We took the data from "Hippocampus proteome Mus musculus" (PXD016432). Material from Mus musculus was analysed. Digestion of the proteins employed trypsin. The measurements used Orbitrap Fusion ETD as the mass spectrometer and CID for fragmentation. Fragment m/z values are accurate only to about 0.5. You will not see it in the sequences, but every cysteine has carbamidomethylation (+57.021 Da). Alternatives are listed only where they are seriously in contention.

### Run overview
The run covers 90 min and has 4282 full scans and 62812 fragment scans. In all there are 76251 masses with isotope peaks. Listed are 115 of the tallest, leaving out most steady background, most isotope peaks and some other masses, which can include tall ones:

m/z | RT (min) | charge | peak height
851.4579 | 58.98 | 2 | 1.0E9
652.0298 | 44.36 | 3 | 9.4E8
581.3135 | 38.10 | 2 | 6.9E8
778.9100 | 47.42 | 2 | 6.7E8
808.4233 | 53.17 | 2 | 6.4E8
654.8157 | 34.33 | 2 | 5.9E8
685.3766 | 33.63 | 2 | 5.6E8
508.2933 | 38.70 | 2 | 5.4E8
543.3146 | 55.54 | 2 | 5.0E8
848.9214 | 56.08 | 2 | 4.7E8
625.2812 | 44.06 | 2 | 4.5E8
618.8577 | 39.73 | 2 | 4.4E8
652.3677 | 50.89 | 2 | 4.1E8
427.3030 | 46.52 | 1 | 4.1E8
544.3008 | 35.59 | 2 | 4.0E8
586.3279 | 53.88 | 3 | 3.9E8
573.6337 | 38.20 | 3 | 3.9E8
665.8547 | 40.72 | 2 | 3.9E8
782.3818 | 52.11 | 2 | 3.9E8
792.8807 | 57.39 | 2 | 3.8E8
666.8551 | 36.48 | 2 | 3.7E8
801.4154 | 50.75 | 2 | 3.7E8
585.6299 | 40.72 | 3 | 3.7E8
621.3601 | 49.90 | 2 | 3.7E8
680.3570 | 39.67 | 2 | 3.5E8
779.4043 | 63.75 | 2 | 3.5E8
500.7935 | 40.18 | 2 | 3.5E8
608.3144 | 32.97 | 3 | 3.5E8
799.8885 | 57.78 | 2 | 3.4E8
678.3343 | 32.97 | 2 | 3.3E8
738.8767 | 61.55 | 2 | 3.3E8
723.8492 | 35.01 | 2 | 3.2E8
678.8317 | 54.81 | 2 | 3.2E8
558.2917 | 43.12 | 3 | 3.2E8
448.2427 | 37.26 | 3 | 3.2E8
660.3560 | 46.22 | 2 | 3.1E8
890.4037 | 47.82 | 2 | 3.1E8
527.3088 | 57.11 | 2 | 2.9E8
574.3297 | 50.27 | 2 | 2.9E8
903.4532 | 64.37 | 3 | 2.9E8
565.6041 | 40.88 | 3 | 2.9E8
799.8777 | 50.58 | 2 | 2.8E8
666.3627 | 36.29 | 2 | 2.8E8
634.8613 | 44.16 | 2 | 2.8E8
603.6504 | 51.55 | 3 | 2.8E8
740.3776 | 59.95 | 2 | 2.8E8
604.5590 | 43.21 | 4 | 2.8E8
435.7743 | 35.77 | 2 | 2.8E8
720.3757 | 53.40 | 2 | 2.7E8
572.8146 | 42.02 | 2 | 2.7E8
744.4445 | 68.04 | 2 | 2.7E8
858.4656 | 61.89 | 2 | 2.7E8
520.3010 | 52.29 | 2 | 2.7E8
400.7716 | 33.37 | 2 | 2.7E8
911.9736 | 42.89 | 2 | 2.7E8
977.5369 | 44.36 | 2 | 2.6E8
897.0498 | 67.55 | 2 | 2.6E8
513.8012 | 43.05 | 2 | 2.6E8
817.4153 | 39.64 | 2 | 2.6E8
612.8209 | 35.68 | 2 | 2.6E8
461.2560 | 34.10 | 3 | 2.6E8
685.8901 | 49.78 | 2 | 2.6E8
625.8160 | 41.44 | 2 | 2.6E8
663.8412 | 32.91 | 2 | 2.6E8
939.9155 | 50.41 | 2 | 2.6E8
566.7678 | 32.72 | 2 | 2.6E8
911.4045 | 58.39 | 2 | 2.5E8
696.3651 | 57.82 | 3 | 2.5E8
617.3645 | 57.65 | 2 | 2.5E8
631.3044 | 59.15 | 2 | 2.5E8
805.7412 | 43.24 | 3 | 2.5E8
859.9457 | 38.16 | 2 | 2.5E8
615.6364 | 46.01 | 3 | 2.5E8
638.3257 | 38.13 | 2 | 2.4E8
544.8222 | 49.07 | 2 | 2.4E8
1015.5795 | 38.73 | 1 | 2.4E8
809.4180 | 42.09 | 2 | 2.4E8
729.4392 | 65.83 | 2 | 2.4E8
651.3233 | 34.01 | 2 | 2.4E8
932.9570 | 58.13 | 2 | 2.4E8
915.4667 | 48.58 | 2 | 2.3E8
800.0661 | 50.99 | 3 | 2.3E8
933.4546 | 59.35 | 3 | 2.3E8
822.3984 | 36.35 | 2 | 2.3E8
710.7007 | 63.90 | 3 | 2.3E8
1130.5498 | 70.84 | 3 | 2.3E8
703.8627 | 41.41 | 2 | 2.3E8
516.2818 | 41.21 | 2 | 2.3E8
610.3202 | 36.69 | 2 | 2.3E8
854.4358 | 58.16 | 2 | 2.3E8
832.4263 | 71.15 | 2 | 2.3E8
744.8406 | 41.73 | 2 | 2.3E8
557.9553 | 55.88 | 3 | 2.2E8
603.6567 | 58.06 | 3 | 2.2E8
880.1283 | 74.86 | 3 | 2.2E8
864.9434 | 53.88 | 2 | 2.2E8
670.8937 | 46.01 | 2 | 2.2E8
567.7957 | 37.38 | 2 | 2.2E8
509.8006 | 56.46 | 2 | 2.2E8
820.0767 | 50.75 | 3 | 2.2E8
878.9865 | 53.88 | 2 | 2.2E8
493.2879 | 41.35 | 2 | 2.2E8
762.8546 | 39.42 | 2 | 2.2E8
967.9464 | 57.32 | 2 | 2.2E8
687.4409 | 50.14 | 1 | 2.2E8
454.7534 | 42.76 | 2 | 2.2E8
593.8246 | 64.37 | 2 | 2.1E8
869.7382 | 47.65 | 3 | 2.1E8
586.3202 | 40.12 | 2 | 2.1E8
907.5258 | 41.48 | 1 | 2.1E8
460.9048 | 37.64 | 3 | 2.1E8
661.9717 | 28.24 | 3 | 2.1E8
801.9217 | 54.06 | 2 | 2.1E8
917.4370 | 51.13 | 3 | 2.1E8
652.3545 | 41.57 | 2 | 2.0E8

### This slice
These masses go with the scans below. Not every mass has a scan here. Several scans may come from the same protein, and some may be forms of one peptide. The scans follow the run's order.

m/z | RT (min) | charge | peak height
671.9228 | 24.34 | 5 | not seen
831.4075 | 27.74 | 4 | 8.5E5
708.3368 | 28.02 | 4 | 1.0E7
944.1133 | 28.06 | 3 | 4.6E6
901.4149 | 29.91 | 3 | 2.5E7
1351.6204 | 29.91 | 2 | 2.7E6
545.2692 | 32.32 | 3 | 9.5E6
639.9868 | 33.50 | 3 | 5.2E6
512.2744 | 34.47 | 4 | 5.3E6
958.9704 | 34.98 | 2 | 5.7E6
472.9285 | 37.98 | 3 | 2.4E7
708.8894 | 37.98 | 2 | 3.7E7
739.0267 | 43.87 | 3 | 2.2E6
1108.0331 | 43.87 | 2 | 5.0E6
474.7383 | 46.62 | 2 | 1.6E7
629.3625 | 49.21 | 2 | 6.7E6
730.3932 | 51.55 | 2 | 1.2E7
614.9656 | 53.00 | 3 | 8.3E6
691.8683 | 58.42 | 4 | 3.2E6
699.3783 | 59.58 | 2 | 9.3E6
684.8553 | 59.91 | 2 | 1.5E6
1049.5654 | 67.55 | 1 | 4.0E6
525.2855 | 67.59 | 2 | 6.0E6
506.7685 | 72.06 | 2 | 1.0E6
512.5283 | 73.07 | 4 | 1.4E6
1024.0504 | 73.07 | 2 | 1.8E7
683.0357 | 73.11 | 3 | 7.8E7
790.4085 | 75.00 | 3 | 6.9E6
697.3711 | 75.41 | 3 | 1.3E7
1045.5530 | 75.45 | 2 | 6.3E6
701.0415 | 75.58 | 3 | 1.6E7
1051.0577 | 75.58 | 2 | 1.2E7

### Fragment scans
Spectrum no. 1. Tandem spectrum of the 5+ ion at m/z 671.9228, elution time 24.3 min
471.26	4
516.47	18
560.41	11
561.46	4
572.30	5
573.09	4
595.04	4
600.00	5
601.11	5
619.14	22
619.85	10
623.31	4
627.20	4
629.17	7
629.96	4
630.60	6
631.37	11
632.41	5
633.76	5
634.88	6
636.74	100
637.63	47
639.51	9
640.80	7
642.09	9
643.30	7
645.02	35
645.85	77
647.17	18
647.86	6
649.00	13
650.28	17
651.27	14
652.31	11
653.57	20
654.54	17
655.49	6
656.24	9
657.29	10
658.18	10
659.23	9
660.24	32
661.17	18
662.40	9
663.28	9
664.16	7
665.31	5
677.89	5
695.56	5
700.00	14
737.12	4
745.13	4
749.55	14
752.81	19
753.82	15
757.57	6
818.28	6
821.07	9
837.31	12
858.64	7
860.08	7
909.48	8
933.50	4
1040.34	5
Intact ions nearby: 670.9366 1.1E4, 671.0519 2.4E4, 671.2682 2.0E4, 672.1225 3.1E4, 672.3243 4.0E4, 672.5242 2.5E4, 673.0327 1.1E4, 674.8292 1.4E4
Candidate: SDAAPAASDSKPSSAEPAPSSKETPAASEAPSSAAK
ID confidence: 75%
Other possibilities: other (25%)
Source protein: Brain acid soluble protein 1 (Basp1, Q91XV3), if the peptide is right
What each peak is:
ion	m/z
y6	560.41
y6+i	561.46
y7	631.37
y7+i	632.41
b14(2+)	636.74
b18(2+)	821.07
b27(3+)	837.31
y18(2+)	858.64

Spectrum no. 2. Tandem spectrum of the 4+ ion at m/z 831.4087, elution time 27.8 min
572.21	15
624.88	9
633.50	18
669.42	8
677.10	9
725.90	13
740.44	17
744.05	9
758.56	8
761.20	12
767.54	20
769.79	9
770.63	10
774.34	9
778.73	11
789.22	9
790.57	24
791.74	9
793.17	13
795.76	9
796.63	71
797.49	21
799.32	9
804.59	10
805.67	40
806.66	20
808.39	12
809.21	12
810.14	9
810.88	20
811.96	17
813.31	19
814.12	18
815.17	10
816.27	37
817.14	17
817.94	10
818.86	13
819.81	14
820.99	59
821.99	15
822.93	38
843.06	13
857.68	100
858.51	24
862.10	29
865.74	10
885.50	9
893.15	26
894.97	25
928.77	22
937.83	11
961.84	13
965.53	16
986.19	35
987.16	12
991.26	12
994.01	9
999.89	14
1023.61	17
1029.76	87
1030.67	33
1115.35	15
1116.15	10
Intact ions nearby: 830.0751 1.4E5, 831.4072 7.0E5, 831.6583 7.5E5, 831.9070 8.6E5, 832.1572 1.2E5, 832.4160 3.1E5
Candidate: KTEAPAAAGPEAK[Carbamyl]SDAAPAASDSKPSSAEPAPSSK
ID confidence: 30%
Other possibilities: other (70%)
Source protein: Brain acid soluble protein 1 (Basp1, Q91XV3), if the peptide is right
What each peak is:
ion	m/z
b13(2+)	633.50
b7	669.42
b14(2+)	677.10
b8	740.44
b17-H2O(2+)	796.63
b17(2+)	805.67
y18(2+)	857.68
y19(2+)	893.15
y20(2+)	928.77
y21(2+)	986.19
b11	1023.61
y22(2+)	1029.76
y23(2+)	1115.35

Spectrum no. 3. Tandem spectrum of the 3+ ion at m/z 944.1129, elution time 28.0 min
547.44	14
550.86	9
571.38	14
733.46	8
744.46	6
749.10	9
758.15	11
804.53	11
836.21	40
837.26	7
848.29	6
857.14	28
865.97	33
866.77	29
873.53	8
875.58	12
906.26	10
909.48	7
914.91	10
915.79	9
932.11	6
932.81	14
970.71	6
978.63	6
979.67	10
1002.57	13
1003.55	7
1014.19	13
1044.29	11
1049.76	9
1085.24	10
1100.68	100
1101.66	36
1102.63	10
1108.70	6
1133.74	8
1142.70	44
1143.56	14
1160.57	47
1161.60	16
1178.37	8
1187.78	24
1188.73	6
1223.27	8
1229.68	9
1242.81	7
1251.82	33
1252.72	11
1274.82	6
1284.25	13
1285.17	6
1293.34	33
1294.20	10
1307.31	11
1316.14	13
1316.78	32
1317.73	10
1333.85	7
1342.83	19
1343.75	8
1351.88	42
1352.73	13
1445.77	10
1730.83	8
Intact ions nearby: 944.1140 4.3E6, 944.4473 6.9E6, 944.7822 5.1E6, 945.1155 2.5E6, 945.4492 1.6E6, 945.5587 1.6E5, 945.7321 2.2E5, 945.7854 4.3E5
Candidate: KAEGAGTEEEGTPKESEPQAAADATEVK
ID confidence: 99%
Other possibilities: none found
Source protein: Brain acid soluble protein 1 (Basp1, Q91XV3)
What each peak is:
ion	m/z
y5	547.44
y11(2+)	550.86
y7	733.46
b8	744.46
b15-H2O(2+)	749.10
b15(2+)	758.15
y8	804.53
y16(2+)	836.21
b17(2+)	865.97
b9	873.53
y9	875.58
b18(2+) or y18(2+)	914.91
y19-H2O(2+)	970.71
b19(2+)	978.63
y19(2+)	979.67
b10	1002.57
b20(2+)	1014.19
y20(2+)	1044.29
b21(2+)	1049.76
b22(2+)	1085.24
y11	1100.68
y11+i	1101.66
y21(2+)	1108.70
b23-H2O(2+)	1133.74
b23(2+)	1142.70
b12	1160.57
b12+i	1161.60
b24(2+)	1178.37
y23(2+)	1187.78
y24(2+)	1223.27
y12	1229.68
y25-H2O(2+)	1242.81
y25(2+)	1251.82
b26-H2O(2+)	1284.25
b26(2+)	1293.34
y26-H2O(2+)	1307.31
y26(2+)	1316.14
y13	1316.78
y13+i	1317.73
b27-H2O(2+)	1333.85
b27(2+) or y27-H2O(2+)	1342.83
y27(2+)	1351.88
y14	1445.77
b17	1730.83

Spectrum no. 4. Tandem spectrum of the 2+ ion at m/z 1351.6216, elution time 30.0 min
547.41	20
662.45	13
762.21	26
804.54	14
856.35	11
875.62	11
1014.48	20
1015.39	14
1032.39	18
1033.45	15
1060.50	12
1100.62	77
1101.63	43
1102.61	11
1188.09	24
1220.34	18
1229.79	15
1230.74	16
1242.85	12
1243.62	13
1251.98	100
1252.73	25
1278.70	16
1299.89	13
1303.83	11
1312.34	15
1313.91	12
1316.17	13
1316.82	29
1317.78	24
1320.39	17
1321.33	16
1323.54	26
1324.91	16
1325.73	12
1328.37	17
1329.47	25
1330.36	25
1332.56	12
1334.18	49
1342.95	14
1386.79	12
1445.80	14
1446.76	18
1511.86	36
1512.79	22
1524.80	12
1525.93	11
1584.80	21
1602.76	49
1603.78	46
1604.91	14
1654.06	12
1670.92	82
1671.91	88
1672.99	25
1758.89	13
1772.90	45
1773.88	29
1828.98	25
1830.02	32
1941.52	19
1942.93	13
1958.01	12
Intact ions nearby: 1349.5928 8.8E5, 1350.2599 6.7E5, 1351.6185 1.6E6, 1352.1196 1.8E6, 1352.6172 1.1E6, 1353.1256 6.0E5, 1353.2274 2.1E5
Relative to scan 3, this peptide measures about 128.09 Da lighter. Shared peaks include that scan's y5, y8, y9, y11, y12, y14, y25(2+) and y26(2+). Moved by the same mass: scan 3's b12 to 1032.39 (b11 here), b17 to 1602.76 (b16 here).
Candidate: AEGAGTEEEGTPKESEPQAAADATEVK
ID confidence: 99%
Other possibilities: none found
Source protein: Brain acid soluble protein 1 (Basp1, Q91XV3)
What each peak is:
ion	m/z
y5	547.41
y6	662.45
y8	804.54
b9-H2O	856.35
y9	875.62
b11-H2O	1014.48
b11-H2O+i	1015.39
b11	1032.39
b11+i	1033.45
y11	1100.62
y11+i	1101.63
y12	1229.79
y25-H2O(2+)	1242.85
y25(2+)	1251.98
b26(2+)	1278.70
y26(2+)	1316.17
p-H2O(2+)	1342.95
b14	1386.79
y14	1445.80
b16-H2O	1584.80
b16	1602.76
b16+i	1603.78
y16	1670.92
y16+i	1671.91
y18	1828.98
y18+i	1830.02
y19	1958.01

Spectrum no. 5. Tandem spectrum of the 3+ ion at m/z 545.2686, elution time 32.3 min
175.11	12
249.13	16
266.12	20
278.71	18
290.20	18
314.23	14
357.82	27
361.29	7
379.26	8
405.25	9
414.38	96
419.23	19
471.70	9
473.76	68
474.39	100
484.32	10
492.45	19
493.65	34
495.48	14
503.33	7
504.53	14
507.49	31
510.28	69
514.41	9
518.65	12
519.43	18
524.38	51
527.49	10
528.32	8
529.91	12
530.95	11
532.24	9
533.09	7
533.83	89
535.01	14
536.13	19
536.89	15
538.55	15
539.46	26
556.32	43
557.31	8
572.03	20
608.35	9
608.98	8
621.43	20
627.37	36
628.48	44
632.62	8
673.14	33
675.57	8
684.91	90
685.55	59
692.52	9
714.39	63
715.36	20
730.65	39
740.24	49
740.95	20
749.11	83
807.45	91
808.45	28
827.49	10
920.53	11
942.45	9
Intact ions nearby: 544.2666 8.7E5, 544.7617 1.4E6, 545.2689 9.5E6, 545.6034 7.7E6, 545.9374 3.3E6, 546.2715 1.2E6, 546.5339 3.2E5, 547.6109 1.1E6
Candidate: HQLLEADISAHEDR
ID confidence: 99%
Other possibilities: none found
Source protein: Spectrin alpha chain, non-erythrocytic 1 (Sptan1, P16546)
What each peak is:
ion	m/z
y1	175.11
b2-NH3	249.13
b2	266.12
y4(2+)	278.71
y2	290.20
y5(2+)	314.23
y6(2+)	357.82
b3-H2O	361.29
b3	379.26
y7(2+)	414.38
y3	419.23
y8(2+)	471.70
b4-H2O	474.39
b4	492.45
b9-H2O(2+)	495.48
b9(2+)	504.53
y9(2+)	507.49
y4	556.32
y4+i	557.31
y10(2+)	572.03
b11(2+)	608.35
b5	621.43
y5	627.37
y11(2+)	628.48
b12(2+)	673.14
y12(2+)	684.91
b6	692.52
y6	714.39
y6+i	715.36
b13(2+)	730.65
y13(2+)	749.11
b7	807.45
b7+i	808.45
y7	827.49
b8	920.53
y8	942.45

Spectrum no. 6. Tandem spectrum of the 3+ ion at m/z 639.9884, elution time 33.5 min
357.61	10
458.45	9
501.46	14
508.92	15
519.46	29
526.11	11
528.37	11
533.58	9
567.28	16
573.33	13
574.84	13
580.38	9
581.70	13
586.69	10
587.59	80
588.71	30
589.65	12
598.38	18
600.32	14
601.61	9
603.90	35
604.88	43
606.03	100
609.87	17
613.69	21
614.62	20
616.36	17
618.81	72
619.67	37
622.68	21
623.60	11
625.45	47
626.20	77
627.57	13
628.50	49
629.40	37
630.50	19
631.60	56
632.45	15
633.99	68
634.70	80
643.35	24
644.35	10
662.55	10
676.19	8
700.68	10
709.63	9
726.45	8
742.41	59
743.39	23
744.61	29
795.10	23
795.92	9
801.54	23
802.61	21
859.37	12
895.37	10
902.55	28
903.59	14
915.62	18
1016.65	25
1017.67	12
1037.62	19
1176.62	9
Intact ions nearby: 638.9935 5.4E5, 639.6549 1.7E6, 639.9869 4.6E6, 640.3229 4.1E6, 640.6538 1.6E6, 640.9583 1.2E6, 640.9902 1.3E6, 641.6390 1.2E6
Candidate: [Carbamyl]-DRVNDVCTNGQDLIKK
ID confidence: 85%
Other possibilities: other (15%)
Source protein: Spectrin alpha chain, non-erythrocytic 1 (Sptan1, P16546)
What each peak is:
ion	m/z
y8(2+)	458.45
y4	501.46
y9(2+)	508.92
b4	528.37
y15(3+) or b10(2+)	587.59
y5	616.36
p-H2O(3+)	633.99
b5	643.35
b5+i	644.35
b12(2+)	709.63
b6	742.41
b6+i	743.39
y6	744.61
y7	801.54
b7	902.55
b7+i	903.59
y8	915.62
y9	1016.65
y9+i	1017.67
y10	1176.62

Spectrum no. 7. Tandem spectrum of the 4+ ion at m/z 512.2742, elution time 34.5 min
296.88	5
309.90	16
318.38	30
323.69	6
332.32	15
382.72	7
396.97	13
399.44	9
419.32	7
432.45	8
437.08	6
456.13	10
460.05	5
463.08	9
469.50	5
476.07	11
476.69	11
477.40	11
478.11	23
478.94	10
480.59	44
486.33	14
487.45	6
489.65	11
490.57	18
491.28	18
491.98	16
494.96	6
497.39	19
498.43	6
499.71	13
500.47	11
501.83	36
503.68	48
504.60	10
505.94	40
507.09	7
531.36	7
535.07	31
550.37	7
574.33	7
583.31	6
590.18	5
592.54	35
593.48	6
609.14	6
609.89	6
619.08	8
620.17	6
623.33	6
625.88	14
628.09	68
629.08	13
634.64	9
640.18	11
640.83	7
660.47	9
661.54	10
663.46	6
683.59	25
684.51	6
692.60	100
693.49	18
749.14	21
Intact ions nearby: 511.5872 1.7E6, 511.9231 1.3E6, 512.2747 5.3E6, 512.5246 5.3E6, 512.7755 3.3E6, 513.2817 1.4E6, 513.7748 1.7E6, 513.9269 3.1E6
Candidate: [Carbamyl]-KHQLLEADISAHEDRLK
ID confidence: 35%
Other possibilities: K[Carbamyl]HQLLEADISAHEDRLK (30%); other (35%)
Source protein: Spectrin alpha chain, non-erythrocytic 1 (Sptan1, P16546), if the peptide is right
What each peak is (best match):
ion	m/z
b5(2+)	332.32
b6(2+)	396.97
b3	437.08
b13(3+)	505.94
y4	531.36
y9(2+)	535.07
b4	550.37
y10(2+)	592.54
y11(2+)	628.09
y5	660.47
b5	663.46
y12(2+)	692.60
y13(2+)	749.14

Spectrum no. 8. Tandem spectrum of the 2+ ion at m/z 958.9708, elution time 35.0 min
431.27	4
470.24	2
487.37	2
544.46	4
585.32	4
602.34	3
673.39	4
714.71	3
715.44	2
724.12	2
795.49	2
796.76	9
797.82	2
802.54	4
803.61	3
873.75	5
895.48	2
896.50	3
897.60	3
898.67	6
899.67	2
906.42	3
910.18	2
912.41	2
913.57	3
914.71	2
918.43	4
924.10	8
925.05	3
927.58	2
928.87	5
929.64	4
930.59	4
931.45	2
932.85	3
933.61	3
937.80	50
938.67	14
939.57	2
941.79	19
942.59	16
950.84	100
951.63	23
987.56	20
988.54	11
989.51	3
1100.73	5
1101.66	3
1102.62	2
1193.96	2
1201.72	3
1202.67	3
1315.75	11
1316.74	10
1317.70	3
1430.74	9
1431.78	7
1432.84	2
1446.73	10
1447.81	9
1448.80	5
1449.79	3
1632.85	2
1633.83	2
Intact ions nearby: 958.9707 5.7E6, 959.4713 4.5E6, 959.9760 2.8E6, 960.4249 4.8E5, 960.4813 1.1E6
Candidate: [Carbamyl]-KLSDDNTIGQEEIQQR
ID confidence: 90%
Other possibilities: none found
Source protein: Spectrin alpha chain, non-erythrocytic 1 (Sptan1, P16546)
What each peak is:
ion	m/z
y3	431.27
b4-NH3	470.24
b4	487.37
y4	544.46
b5-NH3	585.32
b5	602.34
y5	673.39
y6	802.54
y6+i	803.61
y8 or b9	987.56
y9	1100.73
y9+i	1101.66
y10	1201.72
y11	1315.75
y11+i	1316.74
y12	1430.74
y12+i	1431.78
y14	1632.85
y14+i	1633.83

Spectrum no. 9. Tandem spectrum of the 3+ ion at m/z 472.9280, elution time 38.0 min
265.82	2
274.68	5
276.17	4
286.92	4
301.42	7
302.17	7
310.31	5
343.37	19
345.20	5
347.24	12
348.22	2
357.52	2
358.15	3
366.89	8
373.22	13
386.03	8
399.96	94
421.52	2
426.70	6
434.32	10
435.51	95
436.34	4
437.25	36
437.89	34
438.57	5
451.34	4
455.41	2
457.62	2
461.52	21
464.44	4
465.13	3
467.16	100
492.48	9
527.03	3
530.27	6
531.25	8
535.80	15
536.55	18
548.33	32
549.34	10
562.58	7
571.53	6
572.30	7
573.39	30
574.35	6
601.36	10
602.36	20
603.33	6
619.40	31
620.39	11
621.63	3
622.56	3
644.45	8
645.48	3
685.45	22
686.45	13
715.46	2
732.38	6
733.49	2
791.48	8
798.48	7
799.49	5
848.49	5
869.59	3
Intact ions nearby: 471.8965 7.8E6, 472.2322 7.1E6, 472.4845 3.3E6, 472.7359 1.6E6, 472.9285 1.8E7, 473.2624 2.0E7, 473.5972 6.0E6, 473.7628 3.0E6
Candidate: RWTQLLANSATR
ID confidence: 99%
Other possibilities: none found
Source protein: Spectrin alpha chain, non-erythrocytic 1 (Sptan1, P16546)
What each peak is:
ion	m/z
y2	276.17
y6(2+)	310.31
b5(2+) or b2	343.37
y3	347.24
y7(2+)	366.89
b6(2+)	399.96
y4	434.32
b7(2+)	435.51
p-H2O(3+)	467.16
b8(2+)	492.48
b9(2+)	535.80
y5	548.33
y5+i	549.34
b4	572.30
y6-H2O	601.36
y6-NH3	602.36
y6-NH3+i	603.33
y6	619.40
y6+i	620.39
b5	685.45
b5+i	686.45
y7	732.38
y7+i	733.49
b6	798.48
b6+i	799.49
b7	869.59

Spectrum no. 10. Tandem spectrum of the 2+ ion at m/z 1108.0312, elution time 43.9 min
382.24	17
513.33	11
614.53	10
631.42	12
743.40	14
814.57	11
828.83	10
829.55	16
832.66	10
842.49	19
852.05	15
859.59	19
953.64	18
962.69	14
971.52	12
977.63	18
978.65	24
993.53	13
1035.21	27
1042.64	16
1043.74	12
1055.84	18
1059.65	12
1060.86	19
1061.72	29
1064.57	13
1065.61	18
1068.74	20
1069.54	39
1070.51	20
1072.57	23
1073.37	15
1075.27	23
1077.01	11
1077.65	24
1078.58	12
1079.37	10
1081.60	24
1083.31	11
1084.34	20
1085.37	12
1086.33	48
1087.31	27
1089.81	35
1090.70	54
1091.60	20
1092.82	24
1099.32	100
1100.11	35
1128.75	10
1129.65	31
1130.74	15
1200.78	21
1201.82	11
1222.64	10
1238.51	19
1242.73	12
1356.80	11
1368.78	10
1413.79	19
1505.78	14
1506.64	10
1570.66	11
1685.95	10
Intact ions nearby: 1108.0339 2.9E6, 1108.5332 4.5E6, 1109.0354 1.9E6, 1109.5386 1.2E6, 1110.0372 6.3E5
Candidate: [Gln->pyro-Glu]-QQAAMGSQGNLSAEVEQATRR
ID confidence: 90%
Other possibilities: none found
Source protein: V-type proton ATPase subunit G 2 (Atp6v1g2, Q9WTT4)
What each peak is:
ion	m/z
b4	382.24
b5	513.33
y5	631.42
y6-NH3	743.40
a9 or y15-H2O(2+)	814.57
b9	842.49
y16(2+)	852.05
y7	859.59
y8-NH3	971.52
y9-NH3	1042.64
y9-NH3+i	1043.74
y9	1059.65
b11	1069.54
b11+i	1070.51
p-H2O(2+)	1099.32
y10-NH3	1129.65
y10-NH3+i	1130.74
y11-NH3	1242.73
b14 or y12-NH3	1356.80
y13-NH3	1413.79
y16-NH3	1685.95

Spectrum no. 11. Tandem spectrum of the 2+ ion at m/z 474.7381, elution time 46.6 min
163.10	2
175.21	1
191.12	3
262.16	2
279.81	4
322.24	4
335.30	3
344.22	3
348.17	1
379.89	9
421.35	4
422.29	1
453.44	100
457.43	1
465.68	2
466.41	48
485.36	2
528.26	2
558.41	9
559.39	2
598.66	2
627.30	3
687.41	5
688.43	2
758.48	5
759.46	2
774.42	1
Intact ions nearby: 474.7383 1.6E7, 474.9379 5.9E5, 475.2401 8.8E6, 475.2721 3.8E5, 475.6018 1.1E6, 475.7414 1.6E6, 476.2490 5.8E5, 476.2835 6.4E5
Candidate: [Carbamyl]-FAEHVFR
ID confidence: 85%
Other possibilities: other (15%)
Source protein: Neuron-specific calcium-binding protein hippocalcin (Hpca, P84075) (or a close relative)
What each peak is:
ion	m/z
a1	163.10
y1	175.21
b1	191.12
b2	262.16
y4(2+)	279.81
y2	322.24
y5-H2O(2+)	335.30
y5(2+)	344.22
y6(2+)	379.89
y3	421.35
y3+i	422.29
b4	528.26
y4	558.41
y4+i	559.39
b5	627.30
y5	687.41
y5+i	688.43
y6	758.48
y6+i	759.46
b6	774.42

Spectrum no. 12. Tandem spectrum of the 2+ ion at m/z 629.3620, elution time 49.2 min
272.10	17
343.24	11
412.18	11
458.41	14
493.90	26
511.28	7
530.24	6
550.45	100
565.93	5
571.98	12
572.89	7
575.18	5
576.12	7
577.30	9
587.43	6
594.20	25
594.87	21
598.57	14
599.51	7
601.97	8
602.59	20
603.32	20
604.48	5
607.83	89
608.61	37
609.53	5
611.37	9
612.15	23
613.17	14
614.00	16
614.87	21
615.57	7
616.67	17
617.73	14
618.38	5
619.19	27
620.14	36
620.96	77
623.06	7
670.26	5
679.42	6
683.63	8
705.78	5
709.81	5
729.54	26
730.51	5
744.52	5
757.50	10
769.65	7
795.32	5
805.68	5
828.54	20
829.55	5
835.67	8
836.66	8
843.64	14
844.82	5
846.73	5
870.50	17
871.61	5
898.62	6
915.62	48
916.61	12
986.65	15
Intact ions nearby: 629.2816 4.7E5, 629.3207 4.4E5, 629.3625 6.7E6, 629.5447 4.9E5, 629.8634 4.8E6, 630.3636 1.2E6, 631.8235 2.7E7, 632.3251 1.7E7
Candidate: [Carbamyl]-DLASVNNLLKK
ID confidence: 75%
Other possibilities: other (25%)
Source protein: Spectrin alpha chain, non-erythrocytic 1 (Sptan1, P16546), if the peptide is right
What each peak is:
ion	m/z
b2	272.10
b3	343.24
b4-H2O	412.18
y8(2+)	458.41
y9(2+)	493.90
b5-H2O	511.28
y10(2+)	550.45
y5	615.57
p-H2O(2+)	620.14
y6	729.54
y6+i	730.51
b7	757.50
y7	828.54
y7+i	829.55
b8	870.50
b8+i	871.61
y8-NH3	898.62
y8	915.62
y8+i	916.61
y9	986.65

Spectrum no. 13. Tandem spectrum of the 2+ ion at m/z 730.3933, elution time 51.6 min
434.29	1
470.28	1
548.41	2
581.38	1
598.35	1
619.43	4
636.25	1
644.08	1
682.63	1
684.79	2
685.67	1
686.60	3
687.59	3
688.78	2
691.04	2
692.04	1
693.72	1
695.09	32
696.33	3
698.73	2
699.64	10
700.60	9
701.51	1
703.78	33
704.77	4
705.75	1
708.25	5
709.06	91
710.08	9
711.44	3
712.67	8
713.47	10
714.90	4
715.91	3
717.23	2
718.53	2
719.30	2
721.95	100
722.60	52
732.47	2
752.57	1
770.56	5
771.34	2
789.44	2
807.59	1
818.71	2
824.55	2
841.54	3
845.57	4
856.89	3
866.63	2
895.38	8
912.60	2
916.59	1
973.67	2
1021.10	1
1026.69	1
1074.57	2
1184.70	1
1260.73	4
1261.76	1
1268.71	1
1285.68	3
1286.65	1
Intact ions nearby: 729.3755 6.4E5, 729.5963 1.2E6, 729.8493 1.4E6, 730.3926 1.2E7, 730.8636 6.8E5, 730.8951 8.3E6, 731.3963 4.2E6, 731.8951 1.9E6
Compared with scan 9, this peptide measures about 43.01 Da heavier. The peaks in common include that scan's y5, y6 and y7. Shifted by that mass: that scan's b6 to 841.54, b7 to 912.60.
Candidate: [Carbamyl]-RWTQLLANSATR
ID confidence: 85%
Other possibilities: other (15%)
Source protein: Spectrin alpha chain, non-erythrocytic 1 (Sptan1, P16546)
What each peak is:
ion	m/z
y5	548.41
y6	619.43
b5-NH3	711.44
y7	732.47
b6	841.54
y8	845.57
b7	912.60
y9	973.67
y11	1260.73
y11+i	1261.76
b11	1285.68
b11+i	1286.65

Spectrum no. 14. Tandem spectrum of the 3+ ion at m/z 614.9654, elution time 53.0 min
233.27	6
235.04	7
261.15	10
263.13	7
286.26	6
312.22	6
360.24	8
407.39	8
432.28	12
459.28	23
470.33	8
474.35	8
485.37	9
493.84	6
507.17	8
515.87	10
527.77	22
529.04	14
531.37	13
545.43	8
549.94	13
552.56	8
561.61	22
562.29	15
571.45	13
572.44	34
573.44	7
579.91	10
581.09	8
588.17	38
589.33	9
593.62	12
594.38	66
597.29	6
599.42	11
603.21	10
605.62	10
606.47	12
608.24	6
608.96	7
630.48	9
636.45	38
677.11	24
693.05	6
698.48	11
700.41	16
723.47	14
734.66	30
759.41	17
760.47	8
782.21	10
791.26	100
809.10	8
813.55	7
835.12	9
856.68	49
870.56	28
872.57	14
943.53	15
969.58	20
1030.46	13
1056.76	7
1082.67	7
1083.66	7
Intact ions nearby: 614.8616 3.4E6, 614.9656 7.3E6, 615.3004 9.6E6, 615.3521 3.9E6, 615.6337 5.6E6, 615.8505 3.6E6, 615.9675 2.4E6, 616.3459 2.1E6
Candidate: MMLDHCLELQLFHR
ID confidence: 99%
Other possibilities: none found
Source protein: Spectrin alpha chain, non-erythrocytic 1 (Sptan1, P16546)
What each peak is:
ion	m/z
a2	235.04
b2	263.13
y2	312.22
y6(2+)	407.39
y3	459.28
b8(2+)	515.87
y13(3+)	571.45
y4 or b9(2+)	572.44
y9(2+)	608.24
b10(2+)	636.45
y10(2+)	677.11
b11(2+)	693.05
y5	700.41
y11(2+)	734.66
y12(2+)	791.26
y6	813.55
b13(2+)	835.12
y13(2+)	856.68
b8	1030.46

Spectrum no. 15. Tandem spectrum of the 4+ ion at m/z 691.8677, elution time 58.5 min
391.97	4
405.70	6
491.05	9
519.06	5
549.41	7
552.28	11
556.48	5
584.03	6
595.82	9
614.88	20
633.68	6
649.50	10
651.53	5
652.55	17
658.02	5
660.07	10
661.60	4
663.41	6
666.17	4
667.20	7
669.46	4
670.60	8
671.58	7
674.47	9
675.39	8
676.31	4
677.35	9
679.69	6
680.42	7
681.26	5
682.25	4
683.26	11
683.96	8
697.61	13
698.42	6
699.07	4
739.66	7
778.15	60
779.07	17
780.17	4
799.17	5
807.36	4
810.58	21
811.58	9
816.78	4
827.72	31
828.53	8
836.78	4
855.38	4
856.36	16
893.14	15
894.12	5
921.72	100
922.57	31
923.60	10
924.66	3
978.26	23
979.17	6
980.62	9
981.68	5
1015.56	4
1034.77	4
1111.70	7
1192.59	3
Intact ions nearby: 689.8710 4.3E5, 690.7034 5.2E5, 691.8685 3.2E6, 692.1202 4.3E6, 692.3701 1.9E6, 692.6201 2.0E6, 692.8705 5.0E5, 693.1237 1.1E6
Candidate: ERVLAQLLGMVCEVRPQVHPNYR
ID confidence: 90%
Other possibilities: none found
Source protein: V-type proton ATPase subunit G 2 (Atp6v1g2, Q9WTT4)
What each peak is:
ion	m/z
b9(2+)	491.05
y4	549.41
y13(3+) or b5-NH3	552.28
y14(3+)	595.82
y15(3+)	614.88
y16(3+)	652.55
b12-NH3(2+) or b12-H2O(2+)	677.35
b6-NH3	680.42
b6	697.61
b6+i	698.42
y12(2+)	778.15
b7	810.58
b7+i	811.58
y13(2+)	827.72
y14(2+)	893.14
y15(2+)	921.72
y16(2+)	978.26
b9	980.62
b9+i	981.68
y17(2+)	1034.77
b10	1111.70

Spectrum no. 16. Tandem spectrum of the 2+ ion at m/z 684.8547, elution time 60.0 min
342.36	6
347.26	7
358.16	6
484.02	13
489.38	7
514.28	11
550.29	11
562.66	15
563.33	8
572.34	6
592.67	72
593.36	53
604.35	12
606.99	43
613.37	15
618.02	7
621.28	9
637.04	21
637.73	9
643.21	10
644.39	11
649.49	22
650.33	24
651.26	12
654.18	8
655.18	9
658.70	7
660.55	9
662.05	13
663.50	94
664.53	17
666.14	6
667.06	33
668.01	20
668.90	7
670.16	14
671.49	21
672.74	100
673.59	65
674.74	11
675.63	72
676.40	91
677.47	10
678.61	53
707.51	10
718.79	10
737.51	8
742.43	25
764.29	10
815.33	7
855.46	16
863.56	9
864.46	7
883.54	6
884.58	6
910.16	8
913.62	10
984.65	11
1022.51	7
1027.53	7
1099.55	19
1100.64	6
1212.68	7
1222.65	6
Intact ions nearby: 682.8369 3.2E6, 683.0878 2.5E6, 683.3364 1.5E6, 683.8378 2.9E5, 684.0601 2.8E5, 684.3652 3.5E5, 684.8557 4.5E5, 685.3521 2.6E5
Candidate: [Carbamyl]-ILDEIEEHSIK
ID confidence: 80%
Other possibilities: other (20%)
Source protein: Septin-2 (Septin2, P42208), if the peptide is right
What each peak is:
ion	m/z
y3	347.26
b4	514.28
y9(2+)	550.29
y10(2+)	606.99
y5	613.37
p-H2O(2+)	675.63
y6	742.43
y7	855.46
y8	984.65
b8	1022.51
y9	1099.55
y9+i	1100.64
y10	1212.68
b10	1222.65

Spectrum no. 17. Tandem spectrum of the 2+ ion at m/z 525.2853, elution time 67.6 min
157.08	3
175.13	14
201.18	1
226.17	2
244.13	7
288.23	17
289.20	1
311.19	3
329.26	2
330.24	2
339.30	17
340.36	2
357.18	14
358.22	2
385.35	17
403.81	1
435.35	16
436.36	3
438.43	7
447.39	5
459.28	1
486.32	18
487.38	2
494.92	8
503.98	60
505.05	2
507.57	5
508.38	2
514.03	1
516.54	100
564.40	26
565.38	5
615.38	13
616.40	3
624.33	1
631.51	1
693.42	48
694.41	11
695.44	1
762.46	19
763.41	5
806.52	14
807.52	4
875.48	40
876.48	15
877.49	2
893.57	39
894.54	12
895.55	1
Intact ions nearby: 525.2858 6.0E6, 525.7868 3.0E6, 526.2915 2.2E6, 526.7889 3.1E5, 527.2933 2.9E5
Candidate: [Carbamyl]-LSLEEFIR
ID confidence: 90%
Other possibilities: none found
Source protein: Neuron-specific calcium-binding protein hippocalcin (Hpca, P84075) (or a close relative)
What each peak is:
ion	m/z
y1	175.13
b2-H2O	226.17
b2	244.13
y2	288.23
a3	329.26
b3-H2O	339.30
b3	357.18
b3+i	358.22
y3	435.35
y3+i	436.36
y7(2+)	447.39
b4	486.32
b4+i	487.38
p-H2O(2+)	516.54
y4	564.40
y4+i	565.38
b5	615.38
b5+i	616.40
y5	693.42
y5+i	694.41
b6	762.46
b6+i	763.41
y6	806.52
y6+i	807.52
b7	875.48
y7	893.57
y7+i	894.54

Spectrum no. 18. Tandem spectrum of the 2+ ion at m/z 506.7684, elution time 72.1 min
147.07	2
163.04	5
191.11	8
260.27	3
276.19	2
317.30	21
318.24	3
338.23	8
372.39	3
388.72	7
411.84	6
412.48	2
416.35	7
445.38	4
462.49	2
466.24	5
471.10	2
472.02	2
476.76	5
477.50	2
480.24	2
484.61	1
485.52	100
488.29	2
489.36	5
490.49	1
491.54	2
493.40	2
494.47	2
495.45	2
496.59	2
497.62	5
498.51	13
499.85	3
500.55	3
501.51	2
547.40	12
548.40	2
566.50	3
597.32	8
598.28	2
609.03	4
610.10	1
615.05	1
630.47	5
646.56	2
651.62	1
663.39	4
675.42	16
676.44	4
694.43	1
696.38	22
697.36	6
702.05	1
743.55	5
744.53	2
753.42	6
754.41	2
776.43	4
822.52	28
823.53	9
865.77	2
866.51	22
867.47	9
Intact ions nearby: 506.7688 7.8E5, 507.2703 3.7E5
Candidate: [Carbamyl]-FFQMVGLK
ID confidence: 90%
Other possibilities: none found
Source protein: Parvalbumin alpha (Pvalb, P32848)
What each peak is:
ion	m/z
y1	147.07
b1	191.11
y2	260.27
y3	317.30
b2	338.23
y7(2+)	411.84
y4	416.35
b3	466.24
y5	547.40
y5+i	548.40
b4	597.32
b4+i	598.28
y6	675.42
y6+i	676.44
b5	696.38
b5+i	697.36
b6	753.42
b6+i	754.41
y7	822.52
y7+i	823.53
b7	866.51
b7+i	867.47

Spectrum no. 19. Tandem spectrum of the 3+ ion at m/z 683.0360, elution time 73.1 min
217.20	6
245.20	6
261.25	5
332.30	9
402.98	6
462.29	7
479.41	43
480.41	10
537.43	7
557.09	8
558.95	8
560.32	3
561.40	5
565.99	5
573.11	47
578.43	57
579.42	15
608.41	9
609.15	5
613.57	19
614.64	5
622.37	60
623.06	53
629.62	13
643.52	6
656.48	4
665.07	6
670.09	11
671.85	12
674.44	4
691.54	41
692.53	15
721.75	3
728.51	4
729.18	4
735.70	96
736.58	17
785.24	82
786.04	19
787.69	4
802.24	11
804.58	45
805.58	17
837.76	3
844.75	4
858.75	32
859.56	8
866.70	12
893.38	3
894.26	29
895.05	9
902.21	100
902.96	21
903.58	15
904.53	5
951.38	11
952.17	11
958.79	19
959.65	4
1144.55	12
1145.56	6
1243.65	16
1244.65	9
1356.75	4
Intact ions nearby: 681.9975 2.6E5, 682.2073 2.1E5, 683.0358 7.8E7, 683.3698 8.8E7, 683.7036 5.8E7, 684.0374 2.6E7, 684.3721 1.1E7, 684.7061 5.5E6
Candidate: MLAEDELRDAVLLVFANK
ID confidence: 99%
Other possibilities: none found
Source protein: ADP-ribosylation factor 1 (Arf1, P84078) (or a close relative)
What each peak is:
ion	m/z
a2	217.20
b2	245.20
y2	261.25
y3	332.30
y7(2+)	402.98
y4-NH3	462.29
y4	479.41
y4+i	480.41
b9(2+)	537.43
b5	560.32
y5-NH3	561.40
b10(2+)	573.11
y5	578.43
y5+i	579.42
b11-H2O(2+)	613.57
b11(2+)	622.37
b12-H2O(2+)	670.09
y6-NH3	674.44
y6	691.54
y6+i	692.53
b13(2+)	735.70
b14(2+)	785.24
y7-NH3	787.69
y14(2+)	802.24
y7	804.58
y7+i	805.58
b15(2+)	858.75
y15(2+)	866.70
b16(2+)	894.26
y16(2+)	902.21
y8	903.58
y8+i	904.53
b17(2+)	951.38
y17(2+)	958.79
b10	1144.55
b10+i	1145.56
b11	1243.65
b11+i	1244.65
b12	1356.75

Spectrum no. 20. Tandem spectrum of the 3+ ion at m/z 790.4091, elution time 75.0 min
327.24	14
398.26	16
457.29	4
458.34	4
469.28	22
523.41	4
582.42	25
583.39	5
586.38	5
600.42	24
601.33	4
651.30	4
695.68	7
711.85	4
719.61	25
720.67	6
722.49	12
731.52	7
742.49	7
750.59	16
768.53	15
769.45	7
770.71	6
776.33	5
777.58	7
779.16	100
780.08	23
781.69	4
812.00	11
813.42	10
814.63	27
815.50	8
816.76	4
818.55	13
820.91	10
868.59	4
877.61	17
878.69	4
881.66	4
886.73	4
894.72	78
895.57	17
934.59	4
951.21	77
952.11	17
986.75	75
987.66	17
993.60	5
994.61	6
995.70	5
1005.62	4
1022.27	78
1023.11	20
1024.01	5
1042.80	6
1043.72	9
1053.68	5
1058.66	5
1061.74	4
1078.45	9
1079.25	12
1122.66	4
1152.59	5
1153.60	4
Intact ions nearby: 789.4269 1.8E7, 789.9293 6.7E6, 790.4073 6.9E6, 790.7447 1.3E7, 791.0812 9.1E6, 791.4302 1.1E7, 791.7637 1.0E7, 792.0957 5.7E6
Candidate: [Carbamyl]-GLIAAICAGPTALLAHEVGFGCK
ID confidence: 40%
Other possibilities: other (60%)
Source protein: Parkinson disease protein 7 homolog (Park7, Q99LX0), if the peptide is right
What each peak is:
ion	m/z
b3	327.24
b4	398.26
b5	469.28
b6	582.42
b6+i	583.39
y12(2+)	651.30
b7	742.49
y14(2+)	750.59
y15(2+)	779.16
b8	813.42
y16(2+)	814.63
y17(2+)	894.72
y18(2+)	951.21
y19(2+)	986.75
y20(2+)	1022.27
y21(2+)	1078.45

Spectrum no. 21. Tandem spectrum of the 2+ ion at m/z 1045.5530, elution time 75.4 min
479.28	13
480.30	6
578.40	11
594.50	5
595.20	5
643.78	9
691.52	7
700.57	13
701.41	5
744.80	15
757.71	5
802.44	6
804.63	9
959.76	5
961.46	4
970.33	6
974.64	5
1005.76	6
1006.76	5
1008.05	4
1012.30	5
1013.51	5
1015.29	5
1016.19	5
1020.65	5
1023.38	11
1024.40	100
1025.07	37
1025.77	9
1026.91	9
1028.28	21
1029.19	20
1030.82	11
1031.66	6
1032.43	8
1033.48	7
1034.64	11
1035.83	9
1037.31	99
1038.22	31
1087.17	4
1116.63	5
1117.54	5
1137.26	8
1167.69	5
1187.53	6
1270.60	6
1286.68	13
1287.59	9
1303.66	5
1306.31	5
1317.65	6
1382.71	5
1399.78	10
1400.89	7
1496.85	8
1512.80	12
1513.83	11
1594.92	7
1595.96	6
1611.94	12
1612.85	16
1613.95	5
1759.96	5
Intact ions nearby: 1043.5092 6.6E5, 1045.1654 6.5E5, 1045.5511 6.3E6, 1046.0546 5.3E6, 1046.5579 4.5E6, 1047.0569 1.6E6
Candidate: none found

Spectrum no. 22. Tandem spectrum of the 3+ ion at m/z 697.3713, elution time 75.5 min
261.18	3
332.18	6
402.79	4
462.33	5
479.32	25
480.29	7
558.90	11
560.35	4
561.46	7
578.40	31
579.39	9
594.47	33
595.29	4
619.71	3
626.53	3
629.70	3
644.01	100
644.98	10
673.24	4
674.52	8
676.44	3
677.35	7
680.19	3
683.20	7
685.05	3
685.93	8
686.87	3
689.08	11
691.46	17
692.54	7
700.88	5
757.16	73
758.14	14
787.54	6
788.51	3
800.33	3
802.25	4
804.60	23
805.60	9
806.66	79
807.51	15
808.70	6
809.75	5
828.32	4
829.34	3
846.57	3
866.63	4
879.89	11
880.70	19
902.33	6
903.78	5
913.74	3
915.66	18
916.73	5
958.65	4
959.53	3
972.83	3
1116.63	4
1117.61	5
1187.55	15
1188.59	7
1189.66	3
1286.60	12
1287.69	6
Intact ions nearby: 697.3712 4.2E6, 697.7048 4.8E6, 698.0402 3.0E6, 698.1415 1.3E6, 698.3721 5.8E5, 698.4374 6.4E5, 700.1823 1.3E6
Relative to scan 19, the neutral mass is about 43.01 Da heavier. Shared peaks include scan 19's y3, y4, y5, y6, y7, y7(2+), y15(2+) and y17(2+). Moved by the same mass, divided by the ion's charge: scan 19's b9(2+) to 558.90, b10 to 1187.55, b10(2+) to 594.47, b11 to 1286.60, b11(2+) to 644.01.
Candidate: [Carbamyl]-MLAEDELRDAVLLVFANK
ID confidence: 85%
Other possibilities: other (15%)
Source protein: ADP-ribosylation factor 1 (Arf1, P84078) (or a close relative)
What each peak is:
ion	m/z
y2	261.18
y3	332.18
y7(2+)	402.79
y4-NH3	462.33
y4	479.32
y4+i	480.29
b9(2+)	558.90
y5-H2O	560.35
y5	578.40
y5+i	579.39
b10(2+)	594.47
b11(2+)	644.01
y6-NH3	674.52
y12(2+)	680.19
y6	691.46
y6+i	692.54
b13(2+)	757.16
y7-NH3	787.54
y7-NH3+i	788.51
y7	804.60
y7+i	805.60
b14(2+)	806.66
y15(2+)	866.63
b15(2+)	879.89
b16(2+)	915.66
y17(2+)	958.65
b9	1116.63
b10	1187.55
b10+i	1188.59
b11	1286.60
b11+i	1287.69

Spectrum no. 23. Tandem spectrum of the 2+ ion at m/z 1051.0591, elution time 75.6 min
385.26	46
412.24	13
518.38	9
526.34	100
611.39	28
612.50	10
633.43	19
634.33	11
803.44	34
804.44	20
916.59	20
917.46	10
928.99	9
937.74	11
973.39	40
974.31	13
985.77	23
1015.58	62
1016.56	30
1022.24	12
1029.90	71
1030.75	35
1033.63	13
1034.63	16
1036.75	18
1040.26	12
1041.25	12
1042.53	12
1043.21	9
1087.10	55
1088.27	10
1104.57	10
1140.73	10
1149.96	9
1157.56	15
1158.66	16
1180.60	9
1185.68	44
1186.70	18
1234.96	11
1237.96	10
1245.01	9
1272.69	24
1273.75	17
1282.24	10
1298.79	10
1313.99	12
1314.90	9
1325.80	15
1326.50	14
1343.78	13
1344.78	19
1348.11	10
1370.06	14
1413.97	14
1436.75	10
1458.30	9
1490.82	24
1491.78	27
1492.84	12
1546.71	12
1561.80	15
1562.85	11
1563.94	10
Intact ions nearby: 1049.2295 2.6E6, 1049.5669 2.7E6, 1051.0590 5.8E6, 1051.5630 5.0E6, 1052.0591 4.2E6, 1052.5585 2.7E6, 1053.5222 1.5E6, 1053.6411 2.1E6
Candidate: [Carbamyl]-IAALQAFADQLIAVDHYAK
ID confidence: 85%
Other possibilities: other (15%)
Source protein: Spectrin alpha chain, non-erythrocytic 1 (Sptan1, P16546)
What each peak is:
ion	m/z
b4	412.24
y4	518.38
b6	611.39
b6+i	612.50
y5	633.43
y7	803.44
y7+i	804.44
y8	916.59
y8+i	917.46
y17(2+)	937.74
y18(2+)	973.39
y10	1157.56
b11	1185.68
b11+i	1186.70
y11	1272.69
y11+i	1273.75
b12	1298.79
y12	1343.78
y13	1490.82
y13+i	1491.78
y14	1561.80
y14+i	1562.85

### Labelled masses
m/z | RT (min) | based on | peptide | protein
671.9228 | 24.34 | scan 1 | SDAAPAASDSKPSSAEPAPSSKETPAASEAPSSAAK (uncertain) | Basp1, if the peptide is right
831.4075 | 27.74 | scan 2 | KTEAPAAAGPEAK[Carbamyl]SDAAPAASDSKPSSAEPAPSSK (only a guess) | Basp1, if the peptide is right
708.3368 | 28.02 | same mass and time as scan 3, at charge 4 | KAEGAGTEEEGTPKESEPQAAADATEVK | Basp1
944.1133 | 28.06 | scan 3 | KAEGAGTEEEGTPKESEPQAAADATEVK | Basp1
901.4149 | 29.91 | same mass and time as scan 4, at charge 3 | AEGAGTEEEGTPKESEPQAAADATEVK | Basp1
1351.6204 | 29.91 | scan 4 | AEGAGTEEEGTPKESEPQAAADATEVK | Basp1
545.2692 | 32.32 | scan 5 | HQLLEADISAHEDR | Sptan1
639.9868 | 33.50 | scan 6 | [Carbamyl]-DRVNDVCTNGQDLIKK | Sptan1
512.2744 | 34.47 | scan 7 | [Carbamyl]-KHQLLEADISAHEDRLK (only a guess) | Sptan1, if the peptide is right
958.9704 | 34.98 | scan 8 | [Carbamyl]-KLSDDNTIGQEEIQQR | Sptan1
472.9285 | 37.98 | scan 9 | RWTQLLANSATR | Sptan1
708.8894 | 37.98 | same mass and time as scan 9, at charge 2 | RWTQLLANSATR | Sptan1
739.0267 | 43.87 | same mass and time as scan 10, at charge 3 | [Gln->pyro-Glu]-QQAAMGSQGNLSAEVEQATRR | Atp6v1g2
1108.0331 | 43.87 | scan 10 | [Gln->pyro-Glu]-QQAAMGSQGNLSAEVEQATRR | Atp6v1g2
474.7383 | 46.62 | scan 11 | [Carbamyl]-FAEHVFR | Hpca (or a close relative)
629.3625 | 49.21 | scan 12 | [Carbamyl]-DLASVNNLLKK (uncertain) | Sptan1, if the peptide is right
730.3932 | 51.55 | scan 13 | [Carbamyl]-RWTQLLANSATR | Sptan1
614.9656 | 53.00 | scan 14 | MMLDHCLELQLFHR | Sptan1
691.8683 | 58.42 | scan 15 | ERVLAQLLGMVCEVRPQVHPNYR | Atp6v1g2
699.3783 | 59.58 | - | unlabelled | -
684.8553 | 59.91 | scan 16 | [Carbamyl]-ILDEIEEHSIK (uncertain) | Septin2, if the peptide is right
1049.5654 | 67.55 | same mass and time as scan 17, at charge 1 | [Carbamyl]-LSLEEFIR | Hpca (or a close relative)
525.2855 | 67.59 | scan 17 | [Carbamyl]-LSLEEFIR | Hpca (or a close relative)
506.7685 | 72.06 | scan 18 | [Carbamyl]-FFQMVGLK | Pvalb
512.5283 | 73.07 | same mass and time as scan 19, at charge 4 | MLAEDELRDAVLLVFANK | Arf1 (or a close relative)
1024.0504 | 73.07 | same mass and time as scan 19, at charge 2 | MLAEDELRDAVLLVFANK | Arf1 (or a close relative)
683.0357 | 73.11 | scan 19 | MLAEDELRDAVLLVFANK | Arf1 (or a close relative)
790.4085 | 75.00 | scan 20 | [Carbamyl]-GLIAAICAGPTALLAHEVGFGCK (only a guess) | Park7, if the peptide is right
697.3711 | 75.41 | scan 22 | [Carbamyl]-MLAEDELRDAVLLVFANK | Arf1 (or a close relative)
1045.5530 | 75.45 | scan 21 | unlabelled | -
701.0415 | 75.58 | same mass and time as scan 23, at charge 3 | [Carbamyl]-IAALQAFADQLIAVDHYAK | Sptan1
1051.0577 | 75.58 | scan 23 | [Carbamyl]-IAALQAFADQLIAVDHYAK | Sptan1

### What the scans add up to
- Scans 3 and 4: 2 peptides of Brain acid soluble protein 1 (Basp1, Q91XV3). These scans cover residues 25-52 of its 226 residues. Scans 1 and 2 may belong here too.
- Scans 5, 6, 8, 9, 13, 14 and 23: 6 peptides of Spectrin alpha chain, non-erythrocytic 1 (Sptan1, P16546). These scans cover residues 1439-1452, 1501-1519, 1700-1713, 1829-1844, 1924-1939 and 2064-2075 of its 2472 residues. Scans 7 and 12 may belong here too.
- Scans 10 and 15: 2 peptides of V-type proton ATPase subunit G 2 (Atp6v1g2, Q9WTT4). These scans cover residues 59-79 and 93-115 of its 118 residues.
- Scans 11 and 17: 2 peptides of Neuron-specific calcium-binding protein hippocalcin (Hpca, P84075). These scans cover residues 64-70 and 164-171 of its 193 residues. Each could also come from a close relative.